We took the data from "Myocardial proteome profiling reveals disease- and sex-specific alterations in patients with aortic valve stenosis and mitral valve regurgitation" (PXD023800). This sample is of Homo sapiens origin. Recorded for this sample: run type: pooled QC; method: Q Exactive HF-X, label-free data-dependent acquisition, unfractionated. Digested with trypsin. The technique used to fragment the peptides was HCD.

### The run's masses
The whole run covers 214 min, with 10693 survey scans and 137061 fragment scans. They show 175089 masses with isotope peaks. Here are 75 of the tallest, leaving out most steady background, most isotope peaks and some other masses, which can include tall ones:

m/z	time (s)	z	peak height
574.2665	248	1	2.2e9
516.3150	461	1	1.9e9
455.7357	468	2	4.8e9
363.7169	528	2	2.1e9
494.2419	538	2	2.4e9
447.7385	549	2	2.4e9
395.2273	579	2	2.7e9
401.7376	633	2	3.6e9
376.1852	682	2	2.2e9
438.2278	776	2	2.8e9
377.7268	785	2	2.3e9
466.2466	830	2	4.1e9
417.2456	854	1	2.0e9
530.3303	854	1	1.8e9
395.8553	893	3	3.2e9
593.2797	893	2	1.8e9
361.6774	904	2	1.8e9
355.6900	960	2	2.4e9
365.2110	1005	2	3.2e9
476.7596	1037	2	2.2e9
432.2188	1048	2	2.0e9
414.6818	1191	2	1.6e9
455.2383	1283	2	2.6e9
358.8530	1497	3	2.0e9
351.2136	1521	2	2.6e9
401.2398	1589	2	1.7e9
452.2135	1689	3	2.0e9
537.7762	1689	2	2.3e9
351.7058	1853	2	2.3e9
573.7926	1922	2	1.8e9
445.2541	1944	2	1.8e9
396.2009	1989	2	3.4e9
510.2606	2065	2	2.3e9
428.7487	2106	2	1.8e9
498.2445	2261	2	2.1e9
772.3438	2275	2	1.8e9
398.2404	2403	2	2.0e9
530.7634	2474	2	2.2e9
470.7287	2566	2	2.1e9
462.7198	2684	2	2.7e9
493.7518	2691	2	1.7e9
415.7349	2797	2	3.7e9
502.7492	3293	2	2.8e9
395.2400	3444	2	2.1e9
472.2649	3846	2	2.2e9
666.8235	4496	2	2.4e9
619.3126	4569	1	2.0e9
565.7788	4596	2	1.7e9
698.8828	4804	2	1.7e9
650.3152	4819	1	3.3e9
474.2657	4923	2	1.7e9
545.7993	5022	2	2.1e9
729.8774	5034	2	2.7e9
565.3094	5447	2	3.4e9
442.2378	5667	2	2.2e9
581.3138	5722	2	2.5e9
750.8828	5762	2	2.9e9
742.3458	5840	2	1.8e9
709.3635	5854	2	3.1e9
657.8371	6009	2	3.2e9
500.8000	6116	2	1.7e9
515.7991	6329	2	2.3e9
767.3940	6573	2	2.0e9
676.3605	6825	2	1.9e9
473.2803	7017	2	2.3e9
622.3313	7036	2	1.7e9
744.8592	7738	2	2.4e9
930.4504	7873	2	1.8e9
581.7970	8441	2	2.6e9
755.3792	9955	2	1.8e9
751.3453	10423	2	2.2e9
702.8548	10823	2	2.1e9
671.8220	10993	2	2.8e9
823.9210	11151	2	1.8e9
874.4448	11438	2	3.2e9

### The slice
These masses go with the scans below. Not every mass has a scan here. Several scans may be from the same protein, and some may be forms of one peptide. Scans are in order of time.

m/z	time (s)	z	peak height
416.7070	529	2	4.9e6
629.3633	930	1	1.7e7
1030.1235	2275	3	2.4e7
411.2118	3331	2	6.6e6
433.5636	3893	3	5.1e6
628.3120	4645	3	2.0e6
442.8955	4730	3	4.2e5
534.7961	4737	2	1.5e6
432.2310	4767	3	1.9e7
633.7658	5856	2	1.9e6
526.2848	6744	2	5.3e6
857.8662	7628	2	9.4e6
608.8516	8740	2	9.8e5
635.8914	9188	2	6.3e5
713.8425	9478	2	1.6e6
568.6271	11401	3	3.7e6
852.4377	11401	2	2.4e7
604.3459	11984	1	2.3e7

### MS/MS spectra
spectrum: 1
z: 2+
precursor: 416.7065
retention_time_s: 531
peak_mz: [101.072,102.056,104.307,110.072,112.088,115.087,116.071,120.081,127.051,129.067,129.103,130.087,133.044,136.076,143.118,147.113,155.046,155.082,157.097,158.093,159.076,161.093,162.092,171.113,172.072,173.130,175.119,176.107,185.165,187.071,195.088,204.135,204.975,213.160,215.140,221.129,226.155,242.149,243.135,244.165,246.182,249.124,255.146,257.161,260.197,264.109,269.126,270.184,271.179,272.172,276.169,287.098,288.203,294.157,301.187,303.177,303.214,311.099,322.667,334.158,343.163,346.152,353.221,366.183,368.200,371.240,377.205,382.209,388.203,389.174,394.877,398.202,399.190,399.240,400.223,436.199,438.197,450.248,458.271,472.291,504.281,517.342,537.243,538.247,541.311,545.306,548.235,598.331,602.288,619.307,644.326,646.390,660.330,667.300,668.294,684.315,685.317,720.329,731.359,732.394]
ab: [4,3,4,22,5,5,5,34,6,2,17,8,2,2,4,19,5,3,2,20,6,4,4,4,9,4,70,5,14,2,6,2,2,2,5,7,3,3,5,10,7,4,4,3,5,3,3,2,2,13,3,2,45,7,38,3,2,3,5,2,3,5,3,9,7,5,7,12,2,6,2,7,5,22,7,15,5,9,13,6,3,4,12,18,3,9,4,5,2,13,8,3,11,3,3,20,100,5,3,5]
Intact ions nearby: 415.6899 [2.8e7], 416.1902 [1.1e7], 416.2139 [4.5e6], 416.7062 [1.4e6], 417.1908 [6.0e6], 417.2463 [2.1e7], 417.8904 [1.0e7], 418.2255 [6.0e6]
Fragment annotation: 175.119 y1 +R; 303.177 y2 +Q; 450.248 y3 +F; 294.157 y4^2+ +H; 644.326 y5 +G; 322.667 y5^2+; 731.359 y6 +S; 366.183 y6^2+; 158.093 y1-17; 161.093 a2; 101.072 immonium Q; 110.072 immonium H; 112.088 immonium R-17; 120.081 immonium F
First choice: TSGHFQR
Certainty: strong
From: Annexin A11 (ANXA11, P50995)

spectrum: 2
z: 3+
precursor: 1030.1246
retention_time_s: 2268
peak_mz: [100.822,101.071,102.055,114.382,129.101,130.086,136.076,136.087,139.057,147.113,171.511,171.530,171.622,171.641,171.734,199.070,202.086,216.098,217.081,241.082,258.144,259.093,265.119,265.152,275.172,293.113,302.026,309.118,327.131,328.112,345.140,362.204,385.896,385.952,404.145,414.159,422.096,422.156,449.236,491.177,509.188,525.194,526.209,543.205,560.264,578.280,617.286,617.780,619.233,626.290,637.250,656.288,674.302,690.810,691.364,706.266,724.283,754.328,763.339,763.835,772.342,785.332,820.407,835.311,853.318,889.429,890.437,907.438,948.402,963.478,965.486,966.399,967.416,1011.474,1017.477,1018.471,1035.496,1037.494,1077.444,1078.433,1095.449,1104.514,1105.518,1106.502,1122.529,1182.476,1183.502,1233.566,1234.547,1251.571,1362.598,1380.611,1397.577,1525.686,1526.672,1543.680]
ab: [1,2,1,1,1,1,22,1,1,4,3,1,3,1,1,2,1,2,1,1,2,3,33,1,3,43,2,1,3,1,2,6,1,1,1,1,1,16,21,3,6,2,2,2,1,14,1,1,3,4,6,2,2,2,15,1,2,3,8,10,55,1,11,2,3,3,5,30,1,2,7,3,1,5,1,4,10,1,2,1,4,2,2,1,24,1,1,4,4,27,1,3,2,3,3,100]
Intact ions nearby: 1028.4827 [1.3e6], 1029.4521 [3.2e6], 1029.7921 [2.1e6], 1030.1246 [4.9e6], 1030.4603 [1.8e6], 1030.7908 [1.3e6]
Fragment annotation: nothing assigned
First choice: unidentified

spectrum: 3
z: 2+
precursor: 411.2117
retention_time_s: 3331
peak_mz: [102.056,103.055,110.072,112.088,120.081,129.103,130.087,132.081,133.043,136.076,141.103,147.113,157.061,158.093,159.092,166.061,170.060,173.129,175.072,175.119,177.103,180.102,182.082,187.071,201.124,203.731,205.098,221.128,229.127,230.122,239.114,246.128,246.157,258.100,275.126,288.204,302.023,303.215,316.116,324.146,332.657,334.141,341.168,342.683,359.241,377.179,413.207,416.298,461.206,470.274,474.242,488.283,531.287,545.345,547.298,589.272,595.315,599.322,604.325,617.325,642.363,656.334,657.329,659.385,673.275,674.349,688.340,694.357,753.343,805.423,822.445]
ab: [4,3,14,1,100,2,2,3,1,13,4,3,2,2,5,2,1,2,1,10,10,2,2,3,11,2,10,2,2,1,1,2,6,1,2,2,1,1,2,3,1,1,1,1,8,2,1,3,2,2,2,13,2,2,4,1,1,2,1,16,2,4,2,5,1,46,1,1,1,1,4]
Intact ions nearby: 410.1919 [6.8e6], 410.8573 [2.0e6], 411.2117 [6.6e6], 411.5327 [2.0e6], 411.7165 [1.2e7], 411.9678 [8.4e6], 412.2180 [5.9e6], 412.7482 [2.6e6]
Fragment annotation: 175.119 y1 +R; 246.157 y2 +A; 359.241 y3 +I; 488.283 y4 +E; 617.325 y5 +E; 674.349 y6 +G; 205.098 b2 +FG; 334.141 b3 +E; 158.093 y1-17; 229.127 y2-17; 470.274 y4-18; 599.322 y5-18; 656.334 y6-18; 177.103 a2; 187.071 internal GE; 316.116 internal GEE; 102.056 immonium E; 112.088 immonium R-17; 120.081 immonium F
First choice: FGEEIAR
Certainty: very strong
From: Programmed cell death 6-interacting protein (PDCD6IP, Q8WUM4)

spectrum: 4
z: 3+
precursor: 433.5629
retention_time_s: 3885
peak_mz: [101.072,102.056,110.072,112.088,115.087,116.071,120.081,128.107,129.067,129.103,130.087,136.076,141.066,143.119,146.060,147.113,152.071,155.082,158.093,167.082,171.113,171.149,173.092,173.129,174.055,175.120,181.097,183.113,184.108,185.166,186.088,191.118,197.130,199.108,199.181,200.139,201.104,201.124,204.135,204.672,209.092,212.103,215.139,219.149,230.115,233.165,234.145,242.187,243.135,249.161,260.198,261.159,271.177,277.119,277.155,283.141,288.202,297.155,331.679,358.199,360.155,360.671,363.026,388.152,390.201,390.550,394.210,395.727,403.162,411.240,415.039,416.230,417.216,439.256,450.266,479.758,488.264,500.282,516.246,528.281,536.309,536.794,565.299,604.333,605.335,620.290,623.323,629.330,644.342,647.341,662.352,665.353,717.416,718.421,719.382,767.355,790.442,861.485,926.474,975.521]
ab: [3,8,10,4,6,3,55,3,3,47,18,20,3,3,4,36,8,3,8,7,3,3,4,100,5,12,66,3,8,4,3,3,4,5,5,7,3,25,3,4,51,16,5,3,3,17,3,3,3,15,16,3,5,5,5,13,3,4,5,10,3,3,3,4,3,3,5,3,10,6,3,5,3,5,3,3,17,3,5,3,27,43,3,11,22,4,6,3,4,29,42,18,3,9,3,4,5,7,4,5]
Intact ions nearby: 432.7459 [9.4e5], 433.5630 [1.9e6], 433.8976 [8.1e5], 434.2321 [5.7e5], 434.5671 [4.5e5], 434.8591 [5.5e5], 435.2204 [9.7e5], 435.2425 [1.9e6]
Fragment annotation: 147.113 y1 +K; 260.198 y2 +L; 565.299 y4 +DW[+3.9949]; 662.352 y5 +P; 331.679 y5^2+; 790.442 y6 +K; 395.727 y6^2+; 861.485 y7 +A; 975.521 y8 +N; 488.264 y8^2+; 536.794 y9^2+ +P; 358.199 y9^3+; 390.550 y10^3+ +P; 129.103 y1-18; 130.087 y1-17; 242.187 y2-18; 644.342 y5-18; 479.758 y8-17^2+; 528.281 y9-17^2+; 209.092 b2-18; 102.056 a1; 199.108 a2; 283.141 internal PNA; 403.162 internal PDW[+3.9949]; 516.246 internal PDW[+3.9949]L
First choice: EPPNAKPDW[+3.9949]LK
Certainty: strong
From: NADH dehydrogenase [ubiquinone] 1 subunit C1, mitochondrial (NDUFC1, O43677)

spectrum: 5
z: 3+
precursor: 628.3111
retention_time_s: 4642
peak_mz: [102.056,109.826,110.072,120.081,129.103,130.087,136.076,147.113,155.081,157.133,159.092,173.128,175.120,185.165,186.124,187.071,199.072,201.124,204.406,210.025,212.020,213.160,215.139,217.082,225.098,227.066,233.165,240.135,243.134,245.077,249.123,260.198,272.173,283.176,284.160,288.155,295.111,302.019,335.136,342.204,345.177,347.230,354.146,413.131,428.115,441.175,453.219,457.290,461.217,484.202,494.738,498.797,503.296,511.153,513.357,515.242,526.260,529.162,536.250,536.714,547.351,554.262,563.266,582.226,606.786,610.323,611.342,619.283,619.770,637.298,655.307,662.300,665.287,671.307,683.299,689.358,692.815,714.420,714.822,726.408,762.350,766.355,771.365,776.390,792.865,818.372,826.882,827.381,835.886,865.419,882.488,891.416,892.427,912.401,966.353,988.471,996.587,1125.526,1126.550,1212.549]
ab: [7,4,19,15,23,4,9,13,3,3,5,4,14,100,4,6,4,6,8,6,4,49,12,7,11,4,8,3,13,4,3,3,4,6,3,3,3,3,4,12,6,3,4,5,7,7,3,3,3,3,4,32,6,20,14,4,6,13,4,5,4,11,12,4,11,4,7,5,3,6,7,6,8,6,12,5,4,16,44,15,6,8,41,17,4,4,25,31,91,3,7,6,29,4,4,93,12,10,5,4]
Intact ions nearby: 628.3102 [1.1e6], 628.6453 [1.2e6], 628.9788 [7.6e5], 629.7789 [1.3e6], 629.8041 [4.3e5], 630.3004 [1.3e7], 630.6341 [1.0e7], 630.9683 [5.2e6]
Fragment annotation: 175.120 y1 +R; 503.296 y4 +QTV; 689.358 y6 +GE; 776.390 y7 +S; 891.416 y8 +D; 988.471 y9 +P; 494.738 y9^2+; 1125.526 y10 +H; 563.266 y10^2+; 1212.549 y11 +S; 606.786 y11^2+; 671.307 y12^2+ +E; 714.822 y13^2+ +S; 771.365 y14^2+ +L; 835.886 y15^2+ +E; 892.427 y16^2+ +L; 213.160 b2 +VL; 342.204 b3 +E; 554.262 b10^2+; 662.300 y12-18^2+; 762.350 y14-18^2+; 826.882 y15-18^2+; 827.381 y15-17^2+; 185.165 a2; 173.128 internal LS-28; 187.071 internal GE; 199.072 internal SE-18; 201.124 internal LS; 215.139 internal LE-28; 217.082 internal SE; 225.098 internal SH; 243.134 internal LE; 441.175 internal SESH; 102.056 immonium E; 110.072 immonium H
First choice: VLELSESHPDSGEQTVR
Certainty: very strong
From: Platelet-derived growth factor receptor beta (PDGFRB, P09619)

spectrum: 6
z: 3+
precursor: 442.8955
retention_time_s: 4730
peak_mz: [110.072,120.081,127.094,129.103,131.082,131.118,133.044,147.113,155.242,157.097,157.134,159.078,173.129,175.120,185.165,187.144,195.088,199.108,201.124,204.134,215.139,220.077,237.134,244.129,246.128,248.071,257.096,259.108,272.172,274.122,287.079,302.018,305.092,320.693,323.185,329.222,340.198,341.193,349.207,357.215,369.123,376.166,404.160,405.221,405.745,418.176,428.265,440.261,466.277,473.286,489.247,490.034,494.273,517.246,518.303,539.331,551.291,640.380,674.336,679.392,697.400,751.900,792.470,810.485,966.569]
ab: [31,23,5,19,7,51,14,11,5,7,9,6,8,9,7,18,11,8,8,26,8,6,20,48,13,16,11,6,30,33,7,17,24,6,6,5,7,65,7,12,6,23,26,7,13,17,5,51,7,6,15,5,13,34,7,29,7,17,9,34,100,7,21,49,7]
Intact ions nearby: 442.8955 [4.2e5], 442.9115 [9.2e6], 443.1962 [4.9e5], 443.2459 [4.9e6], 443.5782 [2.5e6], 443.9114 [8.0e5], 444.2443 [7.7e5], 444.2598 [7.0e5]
Fragment annotation: nothing assigned
First choice: none found

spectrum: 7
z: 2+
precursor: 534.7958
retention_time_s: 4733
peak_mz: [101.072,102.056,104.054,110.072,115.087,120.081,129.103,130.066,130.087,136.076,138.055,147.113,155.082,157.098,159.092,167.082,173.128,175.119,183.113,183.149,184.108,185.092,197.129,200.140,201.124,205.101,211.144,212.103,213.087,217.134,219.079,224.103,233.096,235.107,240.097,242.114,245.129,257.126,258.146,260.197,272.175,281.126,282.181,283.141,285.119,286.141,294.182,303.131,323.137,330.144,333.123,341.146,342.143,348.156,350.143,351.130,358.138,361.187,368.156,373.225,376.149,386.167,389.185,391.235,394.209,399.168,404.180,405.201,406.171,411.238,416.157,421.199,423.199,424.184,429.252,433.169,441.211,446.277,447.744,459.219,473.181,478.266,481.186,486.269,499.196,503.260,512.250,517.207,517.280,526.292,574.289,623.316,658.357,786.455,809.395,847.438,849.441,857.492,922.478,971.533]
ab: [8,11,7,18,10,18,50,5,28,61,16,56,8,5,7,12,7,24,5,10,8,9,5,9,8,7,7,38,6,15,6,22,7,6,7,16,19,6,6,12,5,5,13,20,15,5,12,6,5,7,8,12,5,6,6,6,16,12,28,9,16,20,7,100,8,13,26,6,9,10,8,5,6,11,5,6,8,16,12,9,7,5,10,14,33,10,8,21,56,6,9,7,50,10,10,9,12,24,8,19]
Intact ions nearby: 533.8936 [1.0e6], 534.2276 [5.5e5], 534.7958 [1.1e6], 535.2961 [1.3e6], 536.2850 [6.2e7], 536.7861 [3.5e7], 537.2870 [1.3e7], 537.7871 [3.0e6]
Fragment annotation: 147.113 y1 +K; 260.197 y2 +L; 446.277 y3 +W; 658.357 y5 +PD; 786.455 y6 +K; 857.492 y7 +A; 429.252 y7^2+; 971.533 y8 +N; 486.269 y8^2+; 212.103 b2 +PN; 283.141 b3 +A; 411.238 b4 +K; 623.316 b6 +PD; 809.395 b7 +W; 405.201 b7^2+; 922.478 b8 +L; 129.103 y1-18; 130.087 y1-17; 394.209 b4-17; 184.108 a2; 399.168 internal PDW; 512.250 internal PDWL; 159.092 immonium W
First choice: PNAKPDWLK
Certainty: very strong
From: NADH dehydrogenase [ubiquinone] 1 subunit C1, mitochondrial (NDUFC1, O43677)

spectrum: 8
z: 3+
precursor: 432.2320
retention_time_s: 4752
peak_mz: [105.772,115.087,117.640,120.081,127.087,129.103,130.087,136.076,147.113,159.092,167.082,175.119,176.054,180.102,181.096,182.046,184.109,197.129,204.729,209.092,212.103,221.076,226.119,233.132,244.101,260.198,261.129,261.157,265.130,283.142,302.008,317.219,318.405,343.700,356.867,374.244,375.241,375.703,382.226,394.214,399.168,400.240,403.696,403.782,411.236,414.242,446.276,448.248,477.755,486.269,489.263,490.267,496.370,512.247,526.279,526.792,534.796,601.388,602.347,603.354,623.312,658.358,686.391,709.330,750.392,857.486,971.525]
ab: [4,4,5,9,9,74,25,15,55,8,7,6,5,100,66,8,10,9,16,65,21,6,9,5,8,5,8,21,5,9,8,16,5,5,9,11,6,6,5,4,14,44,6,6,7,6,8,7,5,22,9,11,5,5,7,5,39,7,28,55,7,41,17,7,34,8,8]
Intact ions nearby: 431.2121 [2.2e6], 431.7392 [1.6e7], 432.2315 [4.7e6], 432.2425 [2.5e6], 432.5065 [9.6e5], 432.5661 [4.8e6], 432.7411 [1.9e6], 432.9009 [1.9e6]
Compared with scan 4, this peptide measures about 3.99 Da lighter. The peaks in common include that scan's y1 and y2. Moved by the same mass, divided by the ion's charge: scan 4's y5 to 658.358, y7 to 857.486, y8 to 971.525, y8^2+ to 486.269, y9^2+ to 534.796.
Fragment annotation: 147.113 y1 +K; 260.198 y2 +L; 446.276 y3 +W; 658.358 y5 +PD; 857.486 y7 +AK; 971.525 y8 +N; 486.269 y8^2+; 534.796 y9^2+ +P; 356.867 y9^3+; 129.103 y1-18; 130.087 y1-17; 477.755 y8-17^2+; 526.279 y9-17^2+; 209.092 b2-18; 283.142 internal PNA; 399.168 internal PDW; 411.236 internal PNAK; 512.247 internal PDWL; 623.312 internal PNAKPD; 159.092 immonium W
First choice: EPPNAKPDWLK
Certainty: very strong
From: NADH dehydrogenase [ubiquinone] 1 subunit C1, mitochondrial (NDUFC1, O43677)

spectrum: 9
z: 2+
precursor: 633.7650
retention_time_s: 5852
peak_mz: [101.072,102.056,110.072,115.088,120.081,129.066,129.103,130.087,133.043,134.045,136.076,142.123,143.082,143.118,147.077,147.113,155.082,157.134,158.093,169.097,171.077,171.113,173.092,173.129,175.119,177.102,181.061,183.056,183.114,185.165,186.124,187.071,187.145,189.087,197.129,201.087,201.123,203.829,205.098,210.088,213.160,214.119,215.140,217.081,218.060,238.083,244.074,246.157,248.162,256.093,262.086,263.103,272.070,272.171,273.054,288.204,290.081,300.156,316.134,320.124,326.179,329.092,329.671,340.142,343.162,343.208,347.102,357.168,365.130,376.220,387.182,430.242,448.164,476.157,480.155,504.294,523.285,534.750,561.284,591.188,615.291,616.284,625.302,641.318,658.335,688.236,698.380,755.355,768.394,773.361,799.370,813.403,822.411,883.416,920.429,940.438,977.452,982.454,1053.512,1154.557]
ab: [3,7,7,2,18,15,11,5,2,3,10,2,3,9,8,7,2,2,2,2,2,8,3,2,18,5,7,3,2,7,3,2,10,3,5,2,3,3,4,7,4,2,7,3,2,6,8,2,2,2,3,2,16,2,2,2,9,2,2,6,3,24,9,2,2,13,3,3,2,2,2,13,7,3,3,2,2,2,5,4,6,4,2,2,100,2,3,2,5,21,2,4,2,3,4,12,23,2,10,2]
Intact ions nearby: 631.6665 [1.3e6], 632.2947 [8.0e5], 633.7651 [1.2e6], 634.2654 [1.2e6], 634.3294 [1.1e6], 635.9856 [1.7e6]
Fragment annotation: 175.119 y1 +R; 246.157 y2 +A; 343.208 y3 +P; 430.242 y4 +S; 561.284 y5 +M; 658.335 y6 +P; 329.671 y6^2+; 773.361 y7 +D; 387.182 y7^2+; 920.429 y8 +F; 977.452 y9 +G; 290.081 b2 +EC[+57.0215]; 347.102 b3 +G; 158.093 y1-17; 326.179 y3-17; 755.355 y7-18; 272.070 b2-18; 329.092 b3-18; 476.157 b4-18; 591.188 b5-18; 688.236 b6-18; 102.056 a1; 262.086 a2; 169.097 internal PA; 177.102 internal GF-28; 205.098 internal GF; 218.060 internal C[+57.0215]G; 263.103 internal FD; 316.134 internal PMS; 320.124 internal GFD; 365.130 internal C[+57.0215]GF; 480.155 internal C[+57.0215]GFD; 120.081 immonium F; 133.043 immonium C(cam)
First choice: EC[+57.0215]GFDPMSPAR
Certainty: very strong
From: NADH-ubiquinone oxidoreductase chain 3 (MT-ND3, P03897)

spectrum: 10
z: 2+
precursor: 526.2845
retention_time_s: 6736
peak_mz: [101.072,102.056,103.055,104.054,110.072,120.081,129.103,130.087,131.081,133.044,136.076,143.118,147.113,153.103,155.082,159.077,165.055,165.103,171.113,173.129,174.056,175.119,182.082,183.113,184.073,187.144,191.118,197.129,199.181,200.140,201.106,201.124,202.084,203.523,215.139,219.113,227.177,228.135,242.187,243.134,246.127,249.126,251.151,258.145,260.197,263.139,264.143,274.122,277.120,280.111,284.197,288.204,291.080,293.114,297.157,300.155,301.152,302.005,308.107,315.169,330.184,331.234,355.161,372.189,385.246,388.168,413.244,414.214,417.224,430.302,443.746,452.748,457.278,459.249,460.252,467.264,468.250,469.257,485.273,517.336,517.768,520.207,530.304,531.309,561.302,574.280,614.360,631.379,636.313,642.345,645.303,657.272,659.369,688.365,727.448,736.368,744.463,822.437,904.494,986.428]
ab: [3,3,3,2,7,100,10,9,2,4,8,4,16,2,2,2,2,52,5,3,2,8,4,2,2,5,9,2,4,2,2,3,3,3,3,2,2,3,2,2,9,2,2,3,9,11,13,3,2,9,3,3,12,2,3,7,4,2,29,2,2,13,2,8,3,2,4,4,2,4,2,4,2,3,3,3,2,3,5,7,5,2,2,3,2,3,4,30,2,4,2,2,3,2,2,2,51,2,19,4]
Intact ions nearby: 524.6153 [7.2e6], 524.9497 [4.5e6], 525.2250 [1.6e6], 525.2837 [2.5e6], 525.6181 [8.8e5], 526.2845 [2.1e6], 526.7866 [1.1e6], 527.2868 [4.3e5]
Fragment annotation: 147.113 y1 +K; 260.197 y2 +L; 331.234 y3 +A; 430.302 y4 +V; 517.336 y5 +S; 631.379 y6 +N; 744.463 y7 +I; 904.494 y8 +C[+57.0215]; 452.748 y8^2+; 308.107 b2 +FC[+57.0215]; 129.103 y1-18; 130.087 y1-17; 242.187 y2-18; 443.746 y8-18^2+; 280.111 a2; 517.768 p-17^2+; 143.118 internal VA-28; 171.113 internal VA; 184.073 internal NS-18; 200.140 internal IN-28; 202.084 internal NS; 228.135 internal IN; 246.127 internal C[+57.0215]I-28; 258.145 internal SVA; 274.122 internal C[+57.0215]I; 284.197 internal VAL; 297.157 internal INS-18; 301.152 internal NSV; 315.169 internal INS; 372.189 internal NSVA; 388.168 internal C[+57.0215]IN; 120.081 immonium F; 133.044 immonium C(cam)
First choice: FC[+57.0215]INSVALK
Certainty: very strong
From: Methionine-R-sulfoxide reductase B2, mitochondrial (MSRB2, Q9Y3D2)

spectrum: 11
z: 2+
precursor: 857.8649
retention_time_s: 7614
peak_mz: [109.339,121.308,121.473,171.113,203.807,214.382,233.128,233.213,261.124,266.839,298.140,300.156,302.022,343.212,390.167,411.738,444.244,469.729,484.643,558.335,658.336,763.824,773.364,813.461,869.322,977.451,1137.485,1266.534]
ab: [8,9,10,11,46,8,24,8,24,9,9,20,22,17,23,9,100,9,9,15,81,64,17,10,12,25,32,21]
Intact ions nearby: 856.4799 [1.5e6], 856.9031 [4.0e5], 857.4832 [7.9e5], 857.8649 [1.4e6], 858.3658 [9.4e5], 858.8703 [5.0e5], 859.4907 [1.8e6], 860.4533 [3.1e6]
Compared with scan 9, the neutral mass is about 448.20 Da heavier. The peaks in common include scan 9's y3, y6, y7 and y9.
Fragment annotation: 343.212 y3 +PAR; 658.336 y6 +PMS; 773.364 y7 +D; 977.451 y9 +GF; 1137.485 y10 +C[+57.0215]; 1266.534 y11 +E; 763.824 y13^2+ +PY; 390.167 internal PYE
First choice: STPYEC[+57.0215]GFDPMSPAR
Certainty: very strong
From: NADH-ubiquinone oxidoreductase chain 3 (MT-ND3, P03897)

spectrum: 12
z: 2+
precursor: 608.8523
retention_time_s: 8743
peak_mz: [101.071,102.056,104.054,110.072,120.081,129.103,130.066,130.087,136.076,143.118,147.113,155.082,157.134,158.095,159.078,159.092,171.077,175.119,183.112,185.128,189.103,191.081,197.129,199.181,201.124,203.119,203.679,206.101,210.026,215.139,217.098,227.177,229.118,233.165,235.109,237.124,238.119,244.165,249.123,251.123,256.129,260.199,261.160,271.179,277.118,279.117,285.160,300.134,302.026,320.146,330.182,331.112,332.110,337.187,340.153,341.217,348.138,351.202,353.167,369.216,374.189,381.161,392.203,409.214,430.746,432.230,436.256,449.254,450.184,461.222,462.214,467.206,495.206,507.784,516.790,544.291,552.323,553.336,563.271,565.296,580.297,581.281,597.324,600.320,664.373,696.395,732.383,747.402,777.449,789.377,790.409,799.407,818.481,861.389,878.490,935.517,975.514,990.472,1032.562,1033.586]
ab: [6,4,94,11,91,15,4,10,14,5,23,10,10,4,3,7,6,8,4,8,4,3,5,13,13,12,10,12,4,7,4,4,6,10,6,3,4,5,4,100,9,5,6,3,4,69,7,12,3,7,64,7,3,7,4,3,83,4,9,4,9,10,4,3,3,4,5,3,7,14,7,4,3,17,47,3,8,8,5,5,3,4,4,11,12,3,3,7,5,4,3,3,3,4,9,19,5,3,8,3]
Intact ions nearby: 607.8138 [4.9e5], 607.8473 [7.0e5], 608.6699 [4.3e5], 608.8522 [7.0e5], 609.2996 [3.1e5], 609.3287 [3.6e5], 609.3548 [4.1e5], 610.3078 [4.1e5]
Fragment annotation: 147.113 y1 +K; 337.187 y2 +W[+3.9949]; 436.256 y3 +V; 565.296 y4 +E; 664.373 y5 +V; 777.449 y6 +I; 878.490 y7 +T; 935.517 y8 +G; 1032.562 y9 +P; 516.790 y9^2+; 185.128 b2 +LA; 553.336 b6; 129.103 y1-18; 130.087 y1-17; 430.746 y7-18^2+; 507.784 y9-18^2+; 157.134 a2; 102.056 immonium E; 159.092 immonium W
First choice: LAPGTIVEVW[+3.9949]K
Certainty: strong
From: Beta-hexosaminidase subunit beta (HEXB, P07686)

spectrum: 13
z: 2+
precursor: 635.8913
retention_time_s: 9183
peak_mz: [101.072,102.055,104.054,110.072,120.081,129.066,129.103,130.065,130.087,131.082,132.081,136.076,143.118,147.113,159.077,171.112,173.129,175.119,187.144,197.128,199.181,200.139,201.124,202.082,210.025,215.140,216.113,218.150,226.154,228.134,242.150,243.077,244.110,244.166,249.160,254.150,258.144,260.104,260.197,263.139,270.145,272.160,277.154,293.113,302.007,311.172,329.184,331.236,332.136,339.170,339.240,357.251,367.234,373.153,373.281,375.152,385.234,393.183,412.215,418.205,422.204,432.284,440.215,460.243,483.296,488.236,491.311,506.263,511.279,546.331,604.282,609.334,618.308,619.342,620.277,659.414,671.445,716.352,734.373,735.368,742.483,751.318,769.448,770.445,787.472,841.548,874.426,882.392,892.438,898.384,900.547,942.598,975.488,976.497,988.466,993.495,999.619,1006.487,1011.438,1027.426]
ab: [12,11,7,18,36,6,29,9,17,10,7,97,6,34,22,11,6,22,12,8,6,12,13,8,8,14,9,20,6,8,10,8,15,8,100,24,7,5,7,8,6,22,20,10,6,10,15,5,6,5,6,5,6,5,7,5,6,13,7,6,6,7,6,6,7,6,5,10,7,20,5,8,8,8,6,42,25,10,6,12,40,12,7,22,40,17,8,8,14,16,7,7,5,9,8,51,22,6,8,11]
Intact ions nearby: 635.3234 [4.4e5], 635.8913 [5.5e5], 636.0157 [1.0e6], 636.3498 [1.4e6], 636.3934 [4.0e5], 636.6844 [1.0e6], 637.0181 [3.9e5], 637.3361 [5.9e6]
Fragment annotation: 147.113 y1 +K; 260.197 y2 +L; 373.281 y3 +L; 671.445 y7; 742.483 y8 +A; 841.548 y9 +V; 942.598 y10 +T; 999.619 y11 +G; 159.077 b2 +SA; 272.160 b3 +L; 329.184 b4 +G; 129.103 y1-18; 130.087 y1-17; 491.311 y11-18^2+; 254.150 b3-18; 311.172 b4-18; 412.215 b5-18; 131.082 a2; 244.166 a3; 228.134 internal VAG; 242.150 internal ALG; 258.144 internal GTV
First choice: SALGTVAGAAVLLK
Certainty: very strong
From: Retinol dehydrogenase 13 (RDH13, Q8NBN7)

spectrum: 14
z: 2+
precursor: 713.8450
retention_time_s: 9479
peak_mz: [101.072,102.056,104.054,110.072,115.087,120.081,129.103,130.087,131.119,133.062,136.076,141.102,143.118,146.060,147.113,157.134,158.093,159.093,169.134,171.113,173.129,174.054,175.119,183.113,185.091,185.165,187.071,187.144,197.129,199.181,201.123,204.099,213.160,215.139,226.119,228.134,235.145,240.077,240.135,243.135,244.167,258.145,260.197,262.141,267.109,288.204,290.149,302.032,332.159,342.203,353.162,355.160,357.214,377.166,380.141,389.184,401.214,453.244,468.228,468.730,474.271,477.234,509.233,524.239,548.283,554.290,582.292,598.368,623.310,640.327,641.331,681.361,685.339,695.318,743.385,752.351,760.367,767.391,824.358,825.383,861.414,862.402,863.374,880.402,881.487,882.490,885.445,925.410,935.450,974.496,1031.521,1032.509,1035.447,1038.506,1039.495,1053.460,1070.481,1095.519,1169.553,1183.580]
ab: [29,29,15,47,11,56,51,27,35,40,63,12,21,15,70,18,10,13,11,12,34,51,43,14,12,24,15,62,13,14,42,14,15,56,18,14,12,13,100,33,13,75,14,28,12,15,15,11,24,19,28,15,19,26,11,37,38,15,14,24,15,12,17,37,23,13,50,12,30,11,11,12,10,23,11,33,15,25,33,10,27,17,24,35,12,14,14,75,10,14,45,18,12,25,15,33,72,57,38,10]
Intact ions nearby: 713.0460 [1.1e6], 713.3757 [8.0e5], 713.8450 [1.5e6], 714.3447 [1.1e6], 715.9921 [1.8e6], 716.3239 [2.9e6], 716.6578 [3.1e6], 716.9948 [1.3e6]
Fragment annotation: 147.113 y1 +K; 262.141 y2 +D; 377.166 y3 +D; 524.239 y4 +F; 623.310 y5 +V; 752.351 y6 +E; 880.402 y7 +Q; 1070.481 y8 +W[+3.9949]; 1169.553 y9 +V; 685.339 y11^2+ +SI; 258.145 b3 +GSI; 357.214 b4 +V; 129.103 y1-18; 130.087 y1-17; 862.402 y7-18; 863.374 y7-17; 1053.460 y8-17; 240.135 b3-18; 885.445 b8-18; 1032.509 b9-18; 101.072 immonium Q; 102.056 immonium E; 120.081 immonium F; 159.093 immonium W
First choice: GSIVW[+3.9949]QEVFDDK
Certainty: strong
From: Beta-hexosaminidase subunit beta (HEXB, P07686)

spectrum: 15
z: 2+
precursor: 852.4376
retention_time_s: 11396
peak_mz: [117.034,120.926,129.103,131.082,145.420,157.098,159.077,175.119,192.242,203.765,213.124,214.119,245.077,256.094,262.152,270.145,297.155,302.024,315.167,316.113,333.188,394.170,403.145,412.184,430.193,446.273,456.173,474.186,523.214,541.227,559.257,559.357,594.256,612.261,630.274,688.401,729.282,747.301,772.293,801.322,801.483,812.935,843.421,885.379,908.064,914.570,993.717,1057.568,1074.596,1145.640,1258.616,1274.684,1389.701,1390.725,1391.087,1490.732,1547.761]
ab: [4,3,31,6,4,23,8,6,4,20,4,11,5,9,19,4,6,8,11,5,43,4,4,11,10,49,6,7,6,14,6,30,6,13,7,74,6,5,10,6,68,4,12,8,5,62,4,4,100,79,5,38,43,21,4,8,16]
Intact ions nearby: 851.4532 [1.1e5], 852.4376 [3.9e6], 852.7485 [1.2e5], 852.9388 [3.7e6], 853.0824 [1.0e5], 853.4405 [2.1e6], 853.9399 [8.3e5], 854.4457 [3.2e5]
Fragment annotation: 175.119 y1 +R; 262.152 y2 +S; 333.188 y3 +A; 446.273 y4 +L; 559.357 y5 +I; 688.401 y6 +E; 801.483 y7 +I; 914.570 y8 +L; 1074.596 y9 +C[+57.0215]; 1145.640 y10 +A; 1274.684 y11 +E; 1389.701 y12 +D; 1547.761 y14 +GT; 157.098 b2 +GV; 214.119 b3 +G; 315.167 b4 +T; 430.193 b5 +D; 630.274 b7 +EA; 1057.568 y9-17; 297.155 b4-18; 412.184 b5-18; 541.227 b6-18; 612.261 b7-18; 772.293 b8-18; 885.379 b9-18; 129.103 a2; 131.082 internal GT-28; 159.077 internal GT; 245.077 internal DE; 316.113 internal DEA; 403.145 internal GTDE
First choice: GVGTDEAC[+57.0215]LIEILASR
Certainty: very strong
From: Annexin A11 (ANXA11, P50995)

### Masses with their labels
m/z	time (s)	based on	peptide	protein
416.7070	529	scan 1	TSGHFQR	ANXA11
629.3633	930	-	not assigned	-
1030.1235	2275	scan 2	not assigned	-
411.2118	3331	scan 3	FGEEIAR	PDCD6IP
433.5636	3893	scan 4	EPPNAKPDW[+3.9949]LK	NDUFC1
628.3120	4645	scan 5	VLELSESHPDSGEQTVR	PDGFRB
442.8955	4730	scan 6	not assigned	-
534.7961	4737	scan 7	PNAKPDWLK	NDUFC1
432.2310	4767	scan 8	EPPNAKPDWLK	NDUFC1
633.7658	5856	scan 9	EC[+57.0215]GFDPMSPAR	MT-ND3
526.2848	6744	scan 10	FC[+57.0215]INSVALK	MSRB2
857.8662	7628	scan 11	STPYEC[+57.0215]GFDPMSPAR	MT-ND3
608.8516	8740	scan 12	LAPGTIVEVW[+3.9949]K	HEXB
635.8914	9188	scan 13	SALGTVAGAAVLLK	RDH13
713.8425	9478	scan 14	GSIVW[+3.9949]QEVFDDK	HEXB
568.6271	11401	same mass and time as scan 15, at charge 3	GVGTDEAC[+57.0215]LIEILASR	ANXA11
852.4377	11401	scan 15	GVGTDEAC[+57.0215]LIEILASR	ANXA11
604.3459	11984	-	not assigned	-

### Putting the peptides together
- Scans 1 and 15: 2 peptides of Annexin A11 (ANXA11, P50995). These scans cover residues 287-302 and 330-336 of its 505 residues.
- Scans 4, 7 and 8: 2 peptides of NADH dehydrogenase [ubiquinone] 1 subunit C1, mitochondrial (NDUFC1, O43677). These scans cover residues 33-43 of its 76 residues.
- Scans 9 and 11: 2 peptides of NADH-ubiquinone oxidoreductase chain 3 (MT-ND3, P03897). These scans cover residues 34-48 of its 115 residues.
- Scans 12 and 14: 2 peptides of Beta-hexosaminidase subunit beta (HEXB, P07686). These scans cover residues 401-412 and 415-425 of its 556 residues.